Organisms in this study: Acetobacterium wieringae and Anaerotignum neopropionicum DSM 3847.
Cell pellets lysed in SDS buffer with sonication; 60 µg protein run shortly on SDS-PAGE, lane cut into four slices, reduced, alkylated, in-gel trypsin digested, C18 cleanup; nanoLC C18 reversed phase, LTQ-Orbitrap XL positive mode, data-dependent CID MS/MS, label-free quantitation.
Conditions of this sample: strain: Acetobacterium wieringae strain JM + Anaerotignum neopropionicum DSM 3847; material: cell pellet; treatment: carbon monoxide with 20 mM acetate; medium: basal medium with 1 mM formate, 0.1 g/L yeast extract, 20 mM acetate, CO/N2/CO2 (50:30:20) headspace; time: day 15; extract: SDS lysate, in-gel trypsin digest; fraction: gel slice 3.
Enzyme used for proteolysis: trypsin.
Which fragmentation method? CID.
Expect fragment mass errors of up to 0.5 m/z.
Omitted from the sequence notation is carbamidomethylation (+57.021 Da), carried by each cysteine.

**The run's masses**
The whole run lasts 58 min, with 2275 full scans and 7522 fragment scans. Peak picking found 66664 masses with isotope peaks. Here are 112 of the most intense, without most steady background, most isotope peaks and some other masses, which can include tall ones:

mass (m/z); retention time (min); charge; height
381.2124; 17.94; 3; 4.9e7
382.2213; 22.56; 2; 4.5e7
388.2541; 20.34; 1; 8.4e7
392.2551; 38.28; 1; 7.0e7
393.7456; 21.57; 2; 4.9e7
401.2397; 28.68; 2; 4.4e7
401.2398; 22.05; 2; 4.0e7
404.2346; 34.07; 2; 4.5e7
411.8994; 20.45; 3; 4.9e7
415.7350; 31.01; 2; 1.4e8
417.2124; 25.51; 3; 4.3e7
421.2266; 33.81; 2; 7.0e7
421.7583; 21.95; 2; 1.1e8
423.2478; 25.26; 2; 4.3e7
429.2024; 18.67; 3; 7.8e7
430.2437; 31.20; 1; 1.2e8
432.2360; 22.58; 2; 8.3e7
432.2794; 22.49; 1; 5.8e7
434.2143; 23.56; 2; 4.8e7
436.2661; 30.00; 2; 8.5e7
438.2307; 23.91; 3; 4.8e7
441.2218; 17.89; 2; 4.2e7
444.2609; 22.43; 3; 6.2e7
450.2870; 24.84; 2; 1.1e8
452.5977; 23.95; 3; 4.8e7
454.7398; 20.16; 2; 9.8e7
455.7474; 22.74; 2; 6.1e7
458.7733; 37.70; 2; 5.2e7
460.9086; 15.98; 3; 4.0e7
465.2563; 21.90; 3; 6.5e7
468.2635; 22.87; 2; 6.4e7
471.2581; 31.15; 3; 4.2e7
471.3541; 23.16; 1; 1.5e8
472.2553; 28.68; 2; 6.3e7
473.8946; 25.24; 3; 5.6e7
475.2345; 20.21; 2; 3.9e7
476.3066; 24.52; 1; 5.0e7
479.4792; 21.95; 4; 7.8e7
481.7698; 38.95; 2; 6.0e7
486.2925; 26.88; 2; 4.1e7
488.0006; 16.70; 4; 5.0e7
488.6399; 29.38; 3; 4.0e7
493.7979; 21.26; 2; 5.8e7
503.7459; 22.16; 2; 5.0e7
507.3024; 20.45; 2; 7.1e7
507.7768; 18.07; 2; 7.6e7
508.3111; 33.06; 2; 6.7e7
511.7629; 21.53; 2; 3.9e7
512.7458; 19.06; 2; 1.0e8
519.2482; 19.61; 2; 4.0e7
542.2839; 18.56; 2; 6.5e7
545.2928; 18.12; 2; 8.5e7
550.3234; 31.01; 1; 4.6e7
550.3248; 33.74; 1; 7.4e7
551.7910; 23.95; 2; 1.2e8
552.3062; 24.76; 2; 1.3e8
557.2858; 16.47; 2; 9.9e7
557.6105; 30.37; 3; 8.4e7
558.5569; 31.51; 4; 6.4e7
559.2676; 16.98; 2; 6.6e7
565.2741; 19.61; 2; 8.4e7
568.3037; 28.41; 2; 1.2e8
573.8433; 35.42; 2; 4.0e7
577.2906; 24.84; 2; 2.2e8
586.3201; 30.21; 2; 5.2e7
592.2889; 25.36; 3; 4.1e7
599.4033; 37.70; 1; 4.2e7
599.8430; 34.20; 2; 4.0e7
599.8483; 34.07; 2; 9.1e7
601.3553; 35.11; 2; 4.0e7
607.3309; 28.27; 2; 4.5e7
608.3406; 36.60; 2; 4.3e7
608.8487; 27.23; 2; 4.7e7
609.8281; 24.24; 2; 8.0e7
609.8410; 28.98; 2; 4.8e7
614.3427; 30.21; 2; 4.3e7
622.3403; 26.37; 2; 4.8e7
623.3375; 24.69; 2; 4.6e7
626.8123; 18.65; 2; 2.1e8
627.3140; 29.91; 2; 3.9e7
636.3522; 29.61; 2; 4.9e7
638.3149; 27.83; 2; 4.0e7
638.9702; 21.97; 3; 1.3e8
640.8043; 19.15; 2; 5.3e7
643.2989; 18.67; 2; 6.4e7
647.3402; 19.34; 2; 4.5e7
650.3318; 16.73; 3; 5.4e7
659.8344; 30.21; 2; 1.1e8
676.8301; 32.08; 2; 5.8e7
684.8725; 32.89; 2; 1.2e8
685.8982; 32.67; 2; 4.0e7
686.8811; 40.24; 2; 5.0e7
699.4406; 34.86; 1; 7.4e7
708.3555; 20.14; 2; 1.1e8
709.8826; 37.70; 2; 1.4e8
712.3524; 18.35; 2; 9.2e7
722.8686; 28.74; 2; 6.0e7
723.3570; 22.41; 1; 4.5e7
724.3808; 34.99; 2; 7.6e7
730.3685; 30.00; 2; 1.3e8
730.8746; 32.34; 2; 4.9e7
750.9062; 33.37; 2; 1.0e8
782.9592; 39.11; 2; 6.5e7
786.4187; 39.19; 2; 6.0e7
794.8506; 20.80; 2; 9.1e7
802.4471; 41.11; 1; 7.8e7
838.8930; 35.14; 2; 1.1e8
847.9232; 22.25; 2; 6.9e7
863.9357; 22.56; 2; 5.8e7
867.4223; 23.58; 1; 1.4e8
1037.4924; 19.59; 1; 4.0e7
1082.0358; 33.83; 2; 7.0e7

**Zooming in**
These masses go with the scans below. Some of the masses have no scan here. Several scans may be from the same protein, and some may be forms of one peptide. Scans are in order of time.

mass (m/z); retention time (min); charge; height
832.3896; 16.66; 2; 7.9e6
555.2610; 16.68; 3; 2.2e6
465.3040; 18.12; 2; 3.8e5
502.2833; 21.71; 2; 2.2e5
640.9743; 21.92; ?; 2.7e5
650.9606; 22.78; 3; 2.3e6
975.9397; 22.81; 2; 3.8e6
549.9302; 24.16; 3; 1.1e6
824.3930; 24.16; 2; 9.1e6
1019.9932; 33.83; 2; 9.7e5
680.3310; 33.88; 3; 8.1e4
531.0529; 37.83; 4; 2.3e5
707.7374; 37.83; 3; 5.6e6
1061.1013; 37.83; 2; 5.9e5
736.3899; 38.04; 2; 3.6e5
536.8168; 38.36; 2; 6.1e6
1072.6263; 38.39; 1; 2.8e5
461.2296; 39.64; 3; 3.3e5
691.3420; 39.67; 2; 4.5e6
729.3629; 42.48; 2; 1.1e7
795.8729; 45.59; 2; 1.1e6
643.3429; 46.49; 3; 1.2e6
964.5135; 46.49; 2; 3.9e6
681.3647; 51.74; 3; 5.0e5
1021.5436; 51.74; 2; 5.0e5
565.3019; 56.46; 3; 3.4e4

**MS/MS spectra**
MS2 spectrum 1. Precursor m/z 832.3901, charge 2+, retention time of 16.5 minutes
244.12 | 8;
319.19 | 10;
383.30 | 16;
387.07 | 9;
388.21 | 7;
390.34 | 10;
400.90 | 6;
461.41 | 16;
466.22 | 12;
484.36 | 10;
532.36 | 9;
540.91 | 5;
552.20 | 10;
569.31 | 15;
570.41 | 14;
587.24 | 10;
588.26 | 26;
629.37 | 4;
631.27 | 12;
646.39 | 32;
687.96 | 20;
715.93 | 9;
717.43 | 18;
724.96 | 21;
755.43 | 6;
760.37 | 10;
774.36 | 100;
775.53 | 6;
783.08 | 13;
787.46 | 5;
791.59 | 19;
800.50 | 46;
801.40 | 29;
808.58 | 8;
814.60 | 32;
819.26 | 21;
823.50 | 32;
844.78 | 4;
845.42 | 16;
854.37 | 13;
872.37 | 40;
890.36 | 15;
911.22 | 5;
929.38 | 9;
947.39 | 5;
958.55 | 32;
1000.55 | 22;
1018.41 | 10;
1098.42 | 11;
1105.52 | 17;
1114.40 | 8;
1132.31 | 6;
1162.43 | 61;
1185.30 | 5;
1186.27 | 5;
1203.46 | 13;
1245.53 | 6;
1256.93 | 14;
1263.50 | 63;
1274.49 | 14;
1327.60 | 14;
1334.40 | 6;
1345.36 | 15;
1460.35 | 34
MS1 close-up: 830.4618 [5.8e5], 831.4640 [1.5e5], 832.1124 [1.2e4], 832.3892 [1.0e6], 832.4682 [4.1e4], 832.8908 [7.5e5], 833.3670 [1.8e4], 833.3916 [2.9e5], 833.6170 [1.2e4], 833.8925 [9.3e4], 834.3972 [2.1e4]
Proposed peptide: SGAGGATGM[Oxidation]LAGANAAADGK, probability 99%
Protein: Tripartite tricarboxylate transporter family receptor (CLNEO_14210, A0A136WG81, Anaerotignum neopropionicum)
Assigned peaks: [(319.19, "y3 +DGK"), (390.34, "y4 +A"), (461.41, "y5 +A"), (532.36, "y6 +A"), (646.39, "y7 +N"), (717.43, "y8 +A"), (774.36, "y9 +G"), (845.42, "y10 +A"), (958.55, "y11 +L"), (1105.52, "y12 +M[Oxidation]"), (1162.43, "y13 +G"), (1263.50, "y14 +T"), (1334.40, "y15 +A"), (724.96, "y17++ +GG"), (760.37, "y18++ +A"), (819.26, "b10"), (890.36, "b11 +A"), (947.39, "b12 +G"), (1018.41, "b13 +A"), (1132.31, "b14 +N"), (1203.46, "b15 +A"), (1274.49, "b16 +A"), (1345.36, "b17 +A"), (1460.35, "b18 +D"), (629.37, "y7-NH3"), (1245.53, "y14-H2O"), (715.93, "y17-H2O++"), (383.30, "b6-H2O"), (484.36, "b7-H2O"), (872.37, "b11-H2O"), (929.38, "b12-H2O"), (1000.55, "b13-H2O"), (1114.40, "b14-H2O"), (1327.60, "b17-H2O"), (823.50, "p-H2O++"), (775.53, "y9 13C")]

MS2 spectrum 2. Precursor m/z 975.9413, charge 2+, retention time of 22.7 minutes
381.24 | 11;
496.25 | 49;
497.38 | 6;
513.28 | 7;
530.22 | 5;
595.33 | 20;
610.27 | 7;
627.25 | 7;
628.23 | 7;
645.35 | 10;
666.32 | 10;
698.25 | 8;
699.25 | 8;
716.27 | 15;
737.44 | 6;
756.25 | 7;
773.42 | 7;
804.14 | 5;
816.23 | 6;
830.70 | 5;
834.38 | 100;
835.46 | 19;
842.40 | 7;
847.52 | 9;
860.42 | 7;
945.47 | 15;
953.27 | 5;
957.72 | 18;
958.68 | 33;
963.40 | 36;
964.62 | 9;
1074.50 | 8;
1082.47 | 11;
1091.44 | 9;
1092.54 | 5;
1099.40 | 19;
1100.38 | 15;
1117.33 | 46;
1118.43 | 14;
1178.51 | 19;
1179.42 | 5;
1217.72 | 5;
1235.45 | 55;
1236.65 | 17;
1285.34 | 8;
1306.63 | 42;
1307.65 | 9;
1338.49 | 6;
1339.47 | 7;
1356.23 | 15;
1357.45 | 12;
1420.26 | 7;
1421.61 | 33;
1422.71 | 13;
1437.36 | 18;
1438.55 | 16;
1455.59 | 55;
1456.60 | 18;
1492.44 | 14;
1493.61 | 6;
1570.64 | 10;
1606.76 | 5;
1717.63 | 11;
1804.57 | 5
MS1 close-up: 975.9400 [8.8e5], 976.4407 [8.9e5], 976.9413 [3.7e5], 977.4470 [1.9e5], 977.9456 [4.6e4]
Proposed peptide: ASDANADAGSQEPAAVDFSK, probability 99%
Protein: Tripartite tricarboxylate transporter family receptor (CLNEO_14210, A0A136WG81, Anaerotignum neopropionicum)
Assigned peaks: [(381.24, "y3 +FSK"), (496.25, "y4 +D"), (595.33, "y5 +V"), (666.32, "y6 +A"), (737.44, "y7 +A"), (834.38, "y8 +P"), (963.40, "y9 +E"), (1091.44, "y10 +Q"), (1178.51, "y11 +S"), (1235.45, "y12 +G"), (1306.63, "y13 +A"), (1421.61, "y14 +D"), (1606.76, "y16 +NA"), (530.22, "b6"), (645.35, "b7 +D"), (716.27, "b8 +A"), (773.42, "b9 +G"), (860.42, "b10 +S"), (1117.33, "b12 +QE"), (1285.34, "b14 +PA"), (1455.59, "b16 +AV"), (1570.64, "b17 +D"), (1717.63, "b18 +F"), (1804.57, "b19 +S"), (816.23, "y8-H2O"), (945.47, "y9-H2O"), (1074.50, "y10-NH3"), (513.28, "b6-NH3"), (627.25, "b7-H2O"), (698.25, "b8-H2O"), (699.25, "b8-NH3"), (756.25, "b9-NH3"), (842.40, "b10-H2O"), (1099.40, "b12-H2O"), (1338.49, "b15-H2O"), (1339.47, "b15-NH3"), (497.38, "y4 13C"), (835.46, "y8 13C"), (1092.54, "y10 13C"), (1118.43, "b12 13C"), (1179.42, "y11 13C"), (1236.65, "y12 13C"), (1307.65, "y13 13C"), (1422.71, "y14 13C"), (1456.60, "b16 13C")]

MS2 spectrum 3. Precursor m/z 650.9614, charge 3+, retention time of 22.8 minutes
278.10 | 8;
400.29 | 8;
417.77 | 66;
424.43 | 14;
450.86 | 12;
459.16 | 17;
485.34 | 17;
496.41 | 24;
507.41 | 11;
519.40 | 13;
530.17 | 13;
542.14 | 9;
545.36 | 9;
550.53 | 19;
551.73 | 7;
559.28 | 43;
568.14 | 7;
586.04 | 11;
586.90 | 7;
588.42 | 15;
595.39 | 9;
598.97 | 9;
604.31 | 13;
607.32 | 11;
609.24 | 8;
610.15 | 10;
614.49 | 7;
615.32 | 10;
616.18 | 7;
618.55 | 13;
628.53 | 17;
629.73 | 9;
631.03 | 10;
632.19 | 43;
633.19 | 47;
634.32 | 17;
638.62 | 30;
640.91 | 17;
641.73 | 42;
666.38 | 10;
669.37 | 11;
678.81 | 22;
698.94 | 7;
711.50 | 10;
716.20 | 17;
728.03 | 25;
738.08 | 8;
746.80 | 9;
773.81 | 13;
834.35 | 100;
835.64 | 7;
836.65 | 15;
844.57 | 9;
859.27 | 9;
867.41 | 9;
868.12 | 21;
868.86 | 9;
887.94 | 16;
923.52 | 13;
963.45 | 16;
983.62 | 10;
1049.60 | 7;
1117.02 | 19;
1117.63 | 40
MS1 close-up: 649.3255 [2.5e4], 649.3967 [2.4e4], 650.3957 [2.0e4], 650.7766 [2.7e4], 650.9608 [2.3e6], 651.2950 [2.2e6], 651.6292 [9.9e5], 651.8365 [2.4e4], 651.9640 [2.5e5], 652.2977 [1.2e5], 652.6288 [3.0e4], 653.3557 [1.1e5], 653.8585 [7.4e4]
The same neutral mass as scan 2, in a different charge state and at about the same time. Shared peaks include that scan's b6, b8, b12, y4, y5, y6, y8 and y9.
Proposed peptide: ASDANADAGSQEPAAVDFSK, probability 90%
Protein: Tripartite tricarboxylate transporter family receptor (CLNEO_14210, A0A136WG81, Anaerotignum neopropionicum)
Assigned peaks: [(496.41, "y4"), (595.39, "y5 +V"), (666.38, "y6 +A"), (834.35, "y8 +PA"), (417.77, "y8++"), (963.45, "y9 +E"), (618.55, "y12++ +GSQ"), (711.50, "y14++ +DA"), (746.80, "y15++ +A"), (459.16, "b5"), (530.17, "b6 +A"), (716.20, "b8 +DA"), (1117.63, "b12"), (559.28, "b12++"), (678.81, "b15++ +PAA"), (859.27, "b18++ +VDF"), (738.08, "y15-H2O++"), (598.97, "b13-H2O++")]

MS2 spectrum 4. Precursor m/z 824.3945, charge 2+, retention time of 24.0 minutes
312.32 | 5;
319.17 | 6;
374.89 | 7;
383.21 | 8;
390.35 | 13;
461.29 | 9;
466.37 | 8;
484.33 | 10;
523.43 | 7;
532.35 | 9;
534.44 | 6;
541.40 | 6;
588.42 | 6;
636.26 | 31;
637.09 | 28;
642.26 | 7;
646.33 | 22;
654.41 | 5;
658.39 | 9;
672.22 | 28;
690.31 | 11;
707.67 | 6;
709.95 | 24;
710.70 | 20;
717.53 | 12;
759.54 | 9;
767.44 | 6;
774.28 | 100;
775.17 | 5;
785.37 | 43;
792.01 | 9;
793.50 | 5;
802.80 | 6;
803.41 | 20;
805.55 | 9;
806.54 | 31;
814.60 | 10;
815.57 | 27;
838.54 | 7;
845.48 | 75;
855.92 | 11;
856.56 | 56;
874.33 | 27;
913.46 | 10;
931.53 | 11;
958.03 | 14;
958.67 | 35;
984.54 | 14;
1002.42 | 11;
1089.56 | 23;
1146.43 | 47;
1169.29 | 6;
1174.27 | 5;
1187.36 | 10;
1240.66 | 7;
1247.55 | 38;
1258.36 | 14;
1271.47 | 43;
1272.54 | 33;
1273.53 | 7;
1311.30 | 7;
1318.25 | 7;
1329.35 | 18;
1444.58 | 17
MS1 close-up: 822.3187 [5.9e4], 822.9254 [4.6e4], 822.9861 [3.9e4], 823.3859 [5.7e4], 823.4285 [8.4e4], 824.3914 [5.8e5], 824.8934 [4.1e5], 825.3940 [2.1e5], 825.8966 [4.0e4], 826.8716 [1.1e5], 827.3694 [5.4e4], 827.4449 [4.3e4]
Relative to scan 1, the neutral mass is about 15.99 Da lighter. Recurring here: that scan's y3, y4, y5, y6, y7, y9, y10 and y11. Moved by the same mass: scan 1's b10 to 803.41, b11 to 874.33, b12 to 931.53, b13 to 1002.42, b15 to 1187.36.
Proposed peptide: SGAGGATGMLAGANAAADGK, probability 99%
Protein: Tripartite tricarboxylate transporter family receptor (CLNEO_14210, A0A136WG81, Anaerotignum neopropionicum)
Assigned peaks: [(319.17, "y3 +DGK"), (390.35, "y4 +A"), (461.29, "y5 +A"), (532.35, "y6 +A"), (646.33, "y7 +N"), (774.28, "y9 +GA"), (845.48, "y10 +A"), (958.67, "y11 +L"), (1089.56, "y12 +M"), (1146.43, "y13 +G"), (1247.55, "y14 +T"), (690.31, "b9"), (803.41, "b10 +L"), (874.33, "b11 +A"), (931.53, "b12 +G"), (1002.42, "b13 +A"), (1187.36, "b15 +NA"), (1258.36, "b16 +A"), (1329.35, "b17 +A"), (1444.58, "b18 +D"), (383.21, "b6-H2O"), (484.33, "b7-H2O"), (541.40, "b8-H2O"), (672.22, "b9-H2O"), (785.37, "b10-H2O"), (913.46, "b12-H2O"), (984.54, "b13-H2O"), (1169.29, "b15-H2O"), (1240.66, "b16-H2O"), (815.57, "p-H2O++"), (775.17, "y9 13C")]

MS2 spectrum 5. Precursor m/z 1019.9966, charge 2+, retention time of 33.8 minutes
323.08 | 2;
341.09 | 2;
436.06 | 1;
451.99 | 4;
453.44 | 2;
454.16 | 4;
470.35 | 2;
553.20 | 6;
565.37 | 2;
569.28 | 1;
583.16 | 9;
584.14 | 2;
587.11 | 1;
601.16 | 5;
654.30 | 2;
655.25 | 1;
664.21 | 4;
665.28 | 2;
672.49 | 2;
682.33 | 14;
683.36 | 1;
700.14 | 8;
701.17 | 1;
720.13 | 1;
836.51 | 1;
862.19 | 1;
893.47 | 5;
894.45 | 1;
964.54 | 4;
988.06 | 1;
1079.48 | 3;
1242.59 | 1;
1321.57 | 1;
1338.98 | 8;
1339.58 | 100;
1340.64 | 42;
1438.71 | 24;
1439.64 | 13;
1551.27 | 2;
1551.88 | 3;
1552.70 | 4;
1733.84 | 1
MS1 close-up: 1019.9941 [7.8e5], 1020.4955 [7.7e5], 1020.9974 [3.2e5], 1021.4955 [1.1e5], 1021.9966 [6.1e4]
Proposed peptide: ESVTAIVPYDAGGGTDTVMR, probability 99%
Protein: Tripartite tricarboxylate transporter family receptor (CLNEO_14210, A0A136WG81, Anaerotignum neopropionicum)
Assigned peaks: [(893.47, "y9"), (964.54, "y10 +A"), (1079.48, "y11 +D"), (1339.58, "y13 +PY"), (1438.71, "y14 +V"), (1551.88, "y15 +I"), (601.16, "b6"), (700.14, "b7 +V"), (1733.84, "b18"), (583.16, "b6-H2O"), (682.33, "b7-H2O"), (584.14, "b6-H2O 13C"), (683.36, "b7-H2O 13C"), (701.17, "b7 13C"), (894.45, "y9 13C"), (1340.64, "y13 13C"), (1439.64, "y14 13C")]

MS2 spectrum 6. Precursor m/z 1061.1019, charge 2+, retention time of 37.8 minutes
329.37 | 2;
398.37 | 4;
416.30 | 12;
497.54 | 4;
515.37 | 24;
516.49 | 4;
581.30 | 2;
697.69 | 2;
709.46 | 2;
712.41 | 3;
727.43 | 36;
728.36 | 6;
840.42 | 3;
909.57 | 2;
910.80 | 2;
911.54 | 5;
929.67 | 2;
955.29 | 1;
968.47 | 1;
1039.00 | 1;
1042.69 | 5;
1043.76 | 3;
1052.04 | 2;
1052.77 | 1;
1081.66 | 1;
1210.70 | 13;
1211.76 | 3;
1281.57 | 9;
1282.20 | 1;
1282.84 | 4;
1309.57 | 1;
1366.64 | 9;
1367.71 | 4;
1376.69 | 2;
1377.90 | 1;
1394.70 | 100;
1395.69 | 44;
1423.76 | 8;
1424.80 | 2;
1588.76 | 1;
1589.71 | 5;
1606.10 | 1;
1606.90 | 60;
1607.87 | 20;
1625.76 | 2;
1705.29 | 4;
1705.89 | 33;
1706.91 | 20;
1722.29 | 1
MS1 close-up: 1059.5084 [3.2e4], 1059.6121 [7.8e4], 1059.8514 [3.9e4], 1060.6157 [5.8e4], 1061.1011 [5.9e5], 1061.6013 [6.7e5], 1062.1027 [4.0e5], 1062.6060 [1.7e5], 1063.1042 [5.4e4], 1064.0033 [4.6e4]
Proposed peptide: VLAVLSDNRLEAIPDVPTAK, probability 99%
Protein: Tripartite tricarboxylate transporter family receptor (CLNEO_14210, A0A136WG81, Anaerotignum neopropionicum)
Assigned peaks: [(416.30, "y4"), (515.37, "y5 +V"), (727.43, "y7 +PD"), (840.42, "y8 +I"), (911.54, "y9 +A"), (1423.76, "y13"), (712.41, "y13++"), (1081.66, "b10"), (1210.70, "b11 +E"), (1281.57, "b12 +A"), (1394.70, "b13 +I"), (1606.90, "b15 +PD"), (1705.89, "b16 +V"), (398.37, "y4-H2O"), (516.49, "y5 13C"), (728.36, "y7 13C"), (1211.76, "b11 13C"), (1395.69, "b13 13C"), (1424.80, "y13 13C"), (1706.91, "b16 13C")]

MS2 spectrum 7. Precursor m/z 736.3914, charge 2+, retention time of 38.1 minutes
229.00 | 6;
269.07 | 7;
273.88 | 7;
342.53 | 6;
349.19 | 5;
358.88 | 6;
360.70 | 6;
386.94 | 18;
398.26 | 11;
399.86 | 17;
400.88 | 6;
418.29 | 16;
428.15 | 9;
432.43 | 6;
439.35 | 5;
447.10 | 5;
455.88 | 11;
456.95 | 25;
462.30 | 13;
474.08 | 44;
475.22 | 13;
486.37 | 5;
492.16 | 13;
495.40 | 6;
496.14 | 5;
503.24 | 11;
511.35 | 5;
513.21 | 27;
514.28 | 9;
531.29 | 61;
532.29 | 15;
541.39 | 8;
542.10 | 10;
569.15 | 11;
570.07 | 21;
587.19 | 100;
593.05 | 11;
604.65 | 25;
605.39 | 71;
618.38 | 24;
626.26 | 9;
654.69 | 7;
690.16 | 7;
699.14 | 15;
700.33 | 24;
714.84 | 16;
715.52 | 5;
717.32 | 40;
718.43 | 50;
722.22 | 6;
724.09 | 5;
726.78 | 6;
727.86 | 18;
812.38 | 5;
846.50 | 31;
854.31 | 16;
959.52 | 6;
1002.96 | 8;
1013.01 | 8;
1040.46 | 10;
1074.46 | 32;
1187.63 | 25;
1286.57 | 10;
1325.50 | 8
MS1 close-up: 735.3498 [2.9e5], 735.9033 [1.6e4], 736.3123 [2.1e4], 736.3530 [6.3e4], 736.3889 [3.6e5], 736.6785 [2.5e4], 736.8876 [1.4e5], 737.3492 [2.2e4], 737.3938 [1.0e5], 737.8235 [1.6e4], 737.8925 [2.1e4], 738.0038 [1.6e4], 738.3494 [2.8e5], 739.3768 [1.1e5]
Proposed peptide: INGIDNQTDILGAK, probability 90%
Protein: ABC transporter ATP-binding protein (LNN31_14830, A0ABY6HC15, Acetobacterium wieringae)
Assigned peaks: [(717.32, "y7"), (959.52, "y9 +NQ"), (1074.46, "y10 +D"), (1187.63, "y11 +I"), (398.26, "b4"), (513.21, "b5 +D"), (1325.50, "b13"), (700.33, "y7-NH3"), (496.14, "b5-NH3"), (514.28, "b5 13C")]

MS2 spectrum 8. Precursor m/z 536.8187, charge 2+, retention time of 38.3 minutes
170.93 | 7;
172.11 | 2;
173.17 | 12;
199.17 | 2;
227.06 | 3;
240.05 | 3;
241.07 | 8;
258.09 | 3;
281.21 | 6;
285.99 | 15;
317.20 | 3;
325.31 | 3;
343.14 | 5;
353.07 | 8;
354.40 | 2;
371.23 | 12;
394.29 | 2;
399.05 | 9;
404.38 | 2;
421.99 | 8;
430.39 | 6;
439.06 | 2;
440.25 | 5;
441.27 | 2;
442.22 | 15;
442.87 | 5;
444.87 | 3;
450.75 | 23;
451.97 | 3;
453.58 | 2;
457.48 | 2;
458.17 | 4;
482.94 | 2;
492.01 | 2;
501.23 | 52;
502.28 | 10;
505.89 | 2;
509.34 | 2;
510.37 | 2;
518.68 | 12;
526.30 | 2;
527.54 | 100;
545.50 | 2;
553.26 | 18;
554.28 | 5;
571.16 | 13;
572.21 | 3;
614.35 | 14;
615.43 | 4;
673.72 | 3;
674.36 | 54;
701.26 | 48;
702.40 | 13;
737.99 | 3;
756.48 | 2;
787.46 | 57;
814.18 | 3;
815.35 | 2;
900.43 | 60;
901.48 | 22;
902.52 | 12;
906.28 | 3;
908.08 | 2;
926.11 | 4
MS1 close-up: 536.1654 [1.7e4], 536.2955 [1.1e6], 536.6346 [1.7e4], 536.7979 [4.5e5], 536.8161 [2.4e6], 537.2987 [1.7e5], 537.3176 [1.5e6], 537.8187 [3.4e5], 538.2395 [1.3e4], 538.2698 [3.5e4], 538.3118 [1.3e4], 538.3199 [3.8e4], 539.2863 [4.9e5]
Proposed peptide: TALIEDLGLK, probability 99%
Protein: Tripartite tricarboxylate transporter family receptor (CLNEO_14210, A0A136WG81, Anaerotignum neopropionicum)
Assigned peaks: [(317.20, "y3 +GLK"), (430.39, "y4 +L"), (674.36, "y6 +ED"), (787.46, "y7 +I"), (900.43, "y8 +L"), (450.75, "y8++"), (173.17, "b2 +TA"), (285.99, "b3 +L"), (399.05, "b4 +I"), (756.48, "b7 +EDL"), (258.09, "a3"), (371.23, "a4"), (527.54, "p-H2O++"), (901.48, "y8 13C")]

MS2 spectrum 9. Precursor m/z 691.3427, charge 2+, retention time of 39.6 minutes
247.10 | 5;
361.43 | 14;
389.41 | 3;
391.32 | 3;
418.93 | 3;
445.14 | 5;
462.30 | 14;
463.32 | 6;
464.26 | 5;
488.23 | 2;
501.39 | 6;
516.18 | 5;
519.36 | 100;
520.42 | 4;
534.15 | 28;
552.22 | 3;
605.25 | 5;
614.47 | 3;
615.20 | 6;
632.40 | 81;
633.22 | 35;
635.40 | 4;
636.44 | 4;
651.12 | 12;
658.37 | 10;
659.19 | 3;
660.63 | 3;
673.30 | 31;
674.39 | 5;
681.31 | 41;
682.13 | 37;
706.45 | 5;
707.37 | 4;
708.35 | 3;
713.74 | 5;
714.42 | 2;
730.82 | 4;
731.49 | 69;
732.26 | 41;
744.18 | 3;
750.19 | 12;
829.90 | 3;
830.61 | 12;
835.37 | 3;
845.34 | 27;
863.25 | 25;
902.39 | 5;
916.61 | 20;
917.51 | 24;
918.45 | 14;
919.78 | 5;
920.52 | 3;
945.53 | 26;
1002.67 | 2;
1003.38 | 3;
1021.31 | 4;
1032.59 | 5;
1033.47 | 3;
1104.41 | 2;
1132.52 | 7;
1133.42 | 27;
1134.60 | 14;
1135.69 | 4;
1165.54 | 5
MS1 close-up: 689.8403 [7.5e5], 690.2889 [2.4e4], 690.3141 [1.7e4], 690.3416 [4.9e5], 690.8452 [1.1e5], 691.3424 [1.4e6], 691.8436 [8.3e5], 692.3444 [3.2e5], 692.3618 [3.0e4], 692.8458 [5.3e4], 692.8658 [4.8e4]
Proposed peptide: ESGYDVVLGTWR, probability 99%
Protein: Tripartite tricarboxylate transporter family receptor (CLNEO_14210, A0A136WG81, Anaerotignum neopropionicum)
Assigned peaks: [(361.43, "y2 +WR"), (462.30, "y3 +T"), (519.36, "y4 +G"), (632.40, "y5 +L"), (731.49, "y6 +V"), (830.61, "y7 +V"), (945.53, "y8 +D"), (1165.54, "y10 +GY"), (552.22, "b5"), (651.12, "b6 +V"), (750.19, "b7 +V"), (863.25, "b8 +L"), (920.52, "b9 +G"), (501.39, "y4-H2O"), (614.47, "y5-H2O"), (714.42, "y6-NH3"), (534.15, "b5-H2O"), (845.34, "b8-H2O"), (902.39, "b9-H2O"), (1003.38, "b10-H2O"), (520.42, "y4 13C"), (633.22, "y5 13C")]

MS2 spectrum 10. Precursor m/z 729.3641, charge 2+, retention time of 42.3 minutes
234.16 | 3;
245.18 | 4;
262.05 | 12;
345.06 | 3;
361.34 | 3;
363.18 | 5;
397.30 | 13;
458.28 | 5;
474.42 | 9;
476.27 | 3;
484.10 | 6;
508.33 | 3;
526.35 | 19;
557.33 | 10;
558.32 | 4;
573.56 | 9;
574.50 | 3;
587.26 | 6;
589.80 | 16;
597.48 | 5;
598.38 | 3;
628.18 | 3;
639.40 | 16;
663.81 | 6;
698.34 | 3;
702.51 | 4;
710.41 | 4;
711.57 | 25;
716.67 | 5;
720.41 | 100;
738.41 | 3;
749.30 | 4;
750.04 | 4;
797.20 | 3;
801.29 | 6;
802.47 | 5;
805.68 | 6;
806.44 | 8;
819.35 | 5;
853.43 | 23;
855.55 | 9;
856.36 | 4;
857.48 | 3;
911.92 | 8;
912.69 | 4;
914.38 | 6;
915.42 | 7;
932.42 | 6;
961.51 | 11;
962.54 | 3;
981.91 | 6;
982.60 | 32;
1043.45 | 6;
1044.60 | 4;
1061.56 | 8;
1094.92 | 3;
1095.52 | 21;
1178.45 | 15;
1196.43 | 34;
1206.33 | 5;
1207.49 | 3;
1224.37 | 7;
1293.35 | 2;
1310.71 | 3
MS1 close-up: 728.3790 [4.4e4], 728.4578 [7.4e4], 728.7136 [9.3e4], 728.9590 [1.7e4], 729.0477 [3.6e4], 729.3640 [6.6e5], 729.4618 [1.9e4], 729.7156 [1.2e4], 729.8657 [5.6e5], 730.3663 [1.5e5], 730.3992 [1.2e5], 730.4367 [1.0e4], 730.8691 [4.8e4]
Proposed peptide: FNTLEDVLEYSK, probability 99%
Protein: Tripartite tricarboxylate transporter family receptor (CLNEO_14210, A0A136WG81, Anaerotignum neopropionicum)
Assigned peaks: [(397.30, "y3 +YSK"), (526.35, "y4 +E"), (639.40, "y5 +L"), (738.41, "y6 +V"), (853.43, "y7 +D"), (982.60, "y8 +E"), (1095.52, "y9 +L"), (1196.43, "y10 +T"), (1310.71, "y11 +N"), (262.05, "b2 +FN"), (363.18, "b3 +T"), (476.27, "b4 +L"), (819.35, "b7 +EDV"), (932.42, "b8 +L"), (1061.56, "b9 +E"), (508.33, "y4-H2O"), (589.80, "y10-H2O++"), (245.18, "b2-NH3"), (345.06, "b3-H2O"), (458.28, "b4-H2O"), (587.26, "b5-H2O"), (801.29, "b7-H2O"), (914.38, "b8-H2O"), (915.42, "b8-NH3"), (1043.45, "b9-H2O")]

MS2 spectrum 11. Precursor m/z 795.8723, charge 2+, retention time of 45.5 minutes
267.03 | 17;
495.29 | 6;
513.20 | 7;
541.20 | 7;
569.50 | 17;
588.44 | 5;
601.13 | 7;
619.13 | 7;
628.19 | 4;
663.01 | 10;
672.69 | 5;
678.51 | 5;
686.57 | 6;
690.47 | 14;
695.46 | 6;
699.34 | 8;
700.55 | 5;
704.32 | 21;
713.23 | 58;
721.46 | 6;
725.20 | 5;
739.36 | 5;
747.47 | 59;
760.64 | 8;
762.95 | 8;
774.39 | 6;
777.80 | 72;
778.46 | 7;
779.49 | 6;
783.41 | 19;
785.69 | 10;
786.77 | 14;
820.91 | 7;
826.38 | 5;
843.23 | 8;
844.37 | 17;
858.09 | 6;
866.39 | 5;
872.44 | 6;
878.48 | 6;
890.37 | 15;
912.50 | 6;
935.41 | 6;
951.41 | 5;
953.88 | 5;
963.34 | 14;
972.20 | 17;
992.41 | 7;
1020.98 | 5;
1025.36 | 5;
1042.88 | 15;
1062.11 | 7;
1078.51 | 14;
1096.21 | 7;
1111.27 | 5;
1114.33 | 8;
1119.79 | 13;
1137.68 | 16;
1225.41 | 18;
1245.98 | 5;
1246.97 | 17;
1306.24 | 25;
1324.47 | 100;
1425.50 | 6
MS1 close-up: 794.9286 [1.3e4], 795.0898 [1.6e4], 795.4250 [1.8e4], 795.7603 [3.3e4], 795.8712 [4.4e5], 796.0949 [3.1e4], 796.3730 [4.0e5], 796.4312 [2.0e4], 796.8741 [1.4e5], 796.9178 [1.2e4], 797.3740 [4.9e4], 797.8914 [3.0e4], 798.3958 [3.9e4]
Proposed peptide: IFSEAAQSEDFVTF, probability 99%
Protein: Tripartite tricarboxylate transporter family receptor (CLNEO_14210, A0A136WG81, Anaerotignum neopropionicum)
Assigned peaks: [(267.03, "y2 +TF"), (513.20, "y4 +FV"), (628.19, "y5 +D"), (844.37, "y7 +SE"), (972.20, "y8 +Q"), (1114.33, "y10 +AA"), (619.13, "b6"), (747.47, "b7 +Q"), (963.34, "b9 +SE"), (1078.51, "b10 +D"), (1225.41, "b11 +F"), (1324.47, "b12 +V"), (1425.50, "b13 +T"), (495.29, "y4-H2O"), (739.36, "y6-H2O"), (826.38, "y7-H2O"), (1025.36, "y9-H2O"), (601.13, "b6-H2O"), (935.41, "a9"), (786.77, "p-H2O++")]

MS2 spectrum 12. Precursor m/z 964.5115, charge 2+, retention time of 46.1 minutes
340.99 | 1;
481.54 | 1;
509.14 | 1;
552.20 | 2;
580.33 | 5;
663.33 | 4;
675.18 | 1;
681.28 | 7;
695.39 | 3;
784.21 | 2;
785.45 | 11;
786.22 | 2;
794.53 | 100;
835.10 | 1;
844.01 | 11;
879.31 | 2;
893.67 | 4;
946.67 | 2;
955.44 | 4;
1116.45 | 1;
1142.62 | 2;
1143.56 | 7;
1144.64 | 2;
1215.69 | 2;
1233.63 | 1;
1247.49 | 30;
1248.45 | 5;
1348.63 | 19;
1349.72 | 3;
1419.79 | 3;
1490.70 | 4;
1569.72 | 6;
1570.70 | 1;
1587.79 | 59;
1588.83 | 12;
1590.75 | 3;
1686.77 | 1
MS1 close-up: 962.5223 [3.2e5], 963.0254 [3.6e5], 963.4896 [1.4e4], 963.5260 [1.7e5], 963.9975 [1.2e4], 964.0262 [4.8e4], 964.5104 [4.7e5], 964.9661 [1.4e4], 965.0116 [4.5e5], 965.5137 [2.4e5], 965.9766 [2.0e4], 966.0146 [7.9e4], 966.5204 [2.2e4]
Proposed peptide: GLAVPAATPQEVVDELYR, probability 99%
Protein: Tripartite tricarboxylate transporter family receptor (CLNEO_14210, A0A136WG81, Anaerotignum neopropionicum)
Assigned peaks: [(695.39, "y5"), (893.67, "y7 +VV"), (1247.49, "y10 +PQE"), (1419.79, "y12 +AT"), (1490.70, "y13 +A"), (1587.79, "y14 +P"), (844.01, "y15++ +V"), (681.28, "b8"), (1233.63, "b13"), (1590.75, "b16 +DEL"), (1569.72, "y14-H2O"), (785.45, "y14-H2O++"), (663.33, "b8-H2O"), (1215.69, "b13-H2O"), (794.53, "y6 or y14++"), (1348.63, "y11 or b14"), (955.44, "p-H2O++"), (1248.45, "y10 13C"), (1588.83, "y14 13C")]

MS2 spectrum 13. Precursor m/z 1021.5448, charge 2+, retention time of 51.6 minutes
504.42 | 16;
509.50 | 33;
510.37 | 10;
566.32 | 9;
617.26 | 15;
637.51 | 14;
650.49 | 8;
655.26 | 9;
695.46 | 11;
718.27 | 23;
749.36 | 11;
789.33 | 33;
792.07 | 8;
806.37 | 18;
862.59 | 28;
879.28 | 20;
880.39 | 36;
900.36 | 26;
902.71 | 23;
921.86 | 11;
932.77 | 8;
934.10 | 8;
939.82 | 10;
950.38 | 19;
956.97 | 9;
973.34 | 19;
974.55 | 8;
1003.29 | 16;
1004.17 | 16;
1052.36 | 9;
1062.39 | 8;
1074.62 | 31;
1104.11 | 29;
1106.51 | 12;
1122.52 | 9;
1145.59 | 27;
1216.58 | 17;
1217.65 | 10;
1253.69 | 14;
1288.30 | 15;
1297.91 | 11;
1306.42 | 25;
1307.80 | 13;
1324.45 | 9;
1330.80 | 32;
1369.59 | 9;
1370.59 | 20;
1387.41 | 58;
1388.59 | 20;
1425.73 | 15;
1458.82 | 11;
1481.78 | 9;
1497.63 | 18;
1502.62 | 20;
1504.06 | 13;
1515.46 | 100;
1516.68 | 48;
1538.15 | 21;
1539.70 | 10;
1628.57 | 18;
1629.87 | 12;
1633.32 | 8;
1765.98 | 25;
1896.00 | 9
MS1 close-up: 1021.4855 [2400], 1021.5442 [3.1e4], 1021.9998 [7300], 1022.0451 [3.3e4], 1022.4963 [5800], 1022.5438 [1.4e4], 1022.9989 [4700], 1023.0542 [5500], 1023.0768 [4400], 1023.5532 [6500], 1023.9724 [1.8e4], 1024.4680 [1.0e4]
Proposed peptide: EIGNIGAGNAATALATILDEK, probability 99%
Protein: Chemotaxis protein CheC (FXB42_08685, A0A5D0WQB3, Acetobacterium wieringae)
Assigned peaks: [(617.26, "y5"), (718.27, "y6 +T"), (789.33, "y7 +A"), (973.34, "y9 +AL"), (1074.62, "y10 +T"), (1145.59, "y11 +A"), (1216.58, "y12 +A"), (1330.80, "y13 +N"), (1387.41, "y14 +G"), (1458.82, "y15 +A"), (1515.46, "y16 +G"), (1628.57, "y17 +I"), (900.36, "y19++ +GN"), (956.97, "y20++ +I"), (655.26, "b7"), (1253.69, "b14"), (1324.45, "b15 +A"), (1425.73, "b16 +T"), (1369.59, "y14-H2O"), (1370.59, "y14-NH3"), (1497.63, "y16-H2O"), (566.32, "b6-H2O"), (879.28, "b10-H2O"), (880.39, "b10-NH3"), (950.38, "b11-H2O"), (1052.36, "b12-NH3"), (1122.52, "b13-H2O"), (1306.42, "b15-H2O"), (1896.00, "b20 or y20-NH3"), (1217.65, "y12 13C"), (1388.59, "y14 13C")]

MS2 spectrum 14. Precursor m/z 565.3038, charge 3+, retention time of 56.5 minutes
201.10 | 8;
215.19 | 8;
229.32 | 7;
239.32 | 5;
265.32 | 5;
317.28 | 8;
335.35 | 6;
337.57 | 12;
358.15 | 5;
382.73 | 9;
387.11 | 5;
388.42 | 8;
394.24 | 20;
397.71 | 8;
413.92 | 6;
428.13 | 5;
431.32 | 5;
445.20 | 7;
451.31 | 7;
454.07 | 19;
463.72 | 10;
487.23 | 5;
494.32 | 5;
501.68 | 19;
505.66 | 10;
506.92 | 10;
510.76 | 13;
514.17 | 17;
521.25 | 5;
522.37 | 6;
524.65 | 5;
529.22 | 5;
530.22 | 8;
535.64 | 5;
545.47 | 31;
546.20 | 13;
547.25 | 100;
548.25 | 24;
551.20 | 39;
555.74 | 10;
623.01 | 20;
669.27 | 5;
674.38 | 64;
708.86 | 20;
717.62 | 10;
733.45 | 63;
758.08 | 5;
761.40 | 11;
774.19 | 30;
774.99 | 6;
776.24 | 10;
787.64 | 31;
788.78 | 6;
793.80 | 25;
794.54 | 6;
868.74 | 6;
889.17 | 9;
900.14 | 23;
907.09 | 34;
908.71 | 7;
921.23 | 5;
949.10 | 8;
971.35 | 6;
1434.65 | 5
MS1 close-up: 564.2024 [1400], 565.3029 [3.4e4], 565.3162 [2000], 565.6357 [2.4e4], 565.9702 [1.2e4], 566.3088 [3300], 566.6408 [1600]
Against scan 8, the neutral mass is about 621.27 Da heavier. Shared peaks include scan 8's y3, y6 and y7. Moved by the same mass: scan 8's b2 to 794.54 (b7 here).
Proposed peptide: DLETYTALIEDLGLK, probability 99%
Protein: Tripartite tricarboxylate transporter family receptor (CLNEO_14210, A0A136WG81, Anaerotignum neopropionicum)
Assigned peaks: [(317.28, "y3 +GLK"), (545.47, "y5 +DL"), (674.38, "y6 +E"), (337.57, "y6++"), (787.64, "y7 +I"), (394.24, "y7++"), (669.27, "y12++"), (733.45, "y13++ +E"), (229.32, "b2 +DL"), (358.15, "b3 +E"), (794.54, "b7"), (397.71, "b7++"), (454.07, "b8++ +L"), (510.76, "b9++ +I"), (1434.65, "b13"), (717.62, "b13++"), (774.19, "b14++ +L"), (445.20, "b8-H2O++"), (501.68, "b9-H2O++"), (708.86, "b13-H2O++"), (201.10, "a2"), (788.78, "y7 13C")]

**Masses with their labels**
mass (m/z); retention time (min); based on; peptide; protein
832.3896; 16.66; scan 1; SGAGGATGM[Oxidation]LAGANAAADGK; Tripartite tricarboxylate transporter family receptor (A0A136WG81)
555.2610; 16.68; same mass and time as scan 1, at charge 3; SGAGGATGM[Oxidation]LAGANAAADGK; Tripartite tricarboxylate transporter family receptor (A0A136WG81)
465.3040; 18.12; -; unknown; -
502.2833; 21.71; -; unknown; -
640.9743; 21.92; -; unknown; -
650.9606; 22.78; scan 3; ASDANADAGSQEPAAVDFSK; Tripartite tricarboxylate transporter family receptor (A0A136WG81)
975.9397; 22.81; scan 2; ASDANADAGSQEPAAVDFSK; Tripartite tricarboxylate transporter family receptor (A0A136WG81)
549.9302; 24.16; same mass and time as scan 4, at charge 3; SGAGGATGMLAGANAAADGK; Tripartite tricarboxylate transporter family receptor (A0A136WG81)
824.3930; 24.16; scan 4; SGAGGATGMLAGANAAADGK; Tripartite tricarboxylate transporter family receptor (A0A136WG81)
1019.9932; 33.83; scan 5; ESVTAIVPYDAGGGTDTVMR; Tripartite tricarboxylate transporter family receptor (A0A136WG81)
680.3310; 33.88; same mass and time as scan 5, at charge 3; ESVTAIVPYDAGGGTDTVMR; Tripartite tricarboxylate transporter family receptor (A0A136WG81)
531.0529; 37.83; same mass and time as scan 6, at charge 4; VLAVLSDNRLEAIPDVPTAK; Tripartite tricarboxylate transporter family receptor (A0A136WG81)
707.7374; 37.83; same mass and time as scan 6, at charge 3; VLAVLSDNRLEAIPDVPTAK; Tripartite tricarboxylate transporter family receptor (A0A136WG81)
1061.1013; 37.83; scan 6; VLAVLSDNRLEAIPDVPTAK; Tripartite tricarboxylate transporter family receptor (A0A136WG81)
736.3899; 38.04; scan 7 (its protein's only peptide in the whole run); INGIDNQTDILGAK; ABC transporter ATP-binding protein (A0ABY6HC15) (rests on one peptide)
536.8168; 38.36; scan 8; TALIEDLGLK; Tripartite tricarboxylate transporter family receptor (A0A136WG81)
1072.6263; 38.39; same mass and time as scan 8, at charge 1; TALIEDLGLK; Tripartite tricarboxylate transporter family receptor (A0A136WG81)
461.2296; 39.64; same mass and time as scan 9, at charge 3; ESGYDVVLGTWR; Tripartite tricarboxylate transporter family receptor (A0A136WG81)
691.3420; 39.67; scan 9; ESGYDVVLGTWR; Tripartite tricarboxylate transporter family receptor (A0A136WG81)
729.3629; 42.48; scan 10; FNTLEDVLEYSK; Tripartite tricarboxylate transporter family receptor (A0A136WG81)
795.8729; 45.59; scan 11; IFSEAAQSEDFVTF; Tripartite tricarboxylate transporter family receptor (A0A136WG81)
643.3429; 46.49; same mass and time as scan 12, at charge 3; GLAVPAATPQEVVDELYR; Tripartite tricarboxylate transporter family receptor (A0A136WG81)
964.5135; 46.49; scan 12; GLAVPAATPQEVVDELYR; Tripartite tricarboxylate transporter family receptor (A0A136WG81)
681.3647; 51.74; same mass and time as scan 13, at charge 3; EIGNIGAGNAATALATILDEK; Chemotaxis protein CheC (A0A5D0WQB3)
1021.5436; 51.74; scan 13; EIGNIGAGNAATALATILDEK; Chemotaxis protein CheC (A0A5D0WQB3)
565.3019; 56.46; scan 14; DLETYTALIEDLGLK; Tripartite tricarboxylate transporter family receptor (A0A136WG81)

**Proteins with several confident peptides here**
- Scans 1, 2, 3, 4, 5, 6, 8, 9, 10, 11, 12 and 14: 10 peptides of Tripartite tricarboxylate transporter family receptor (CLNEO_14210, A0A136WG81, Anaerotignum neopropionicum). These scans cover residues 28-67, 86-105, 153-164, 235-298 and 321-335 of its 337 residues.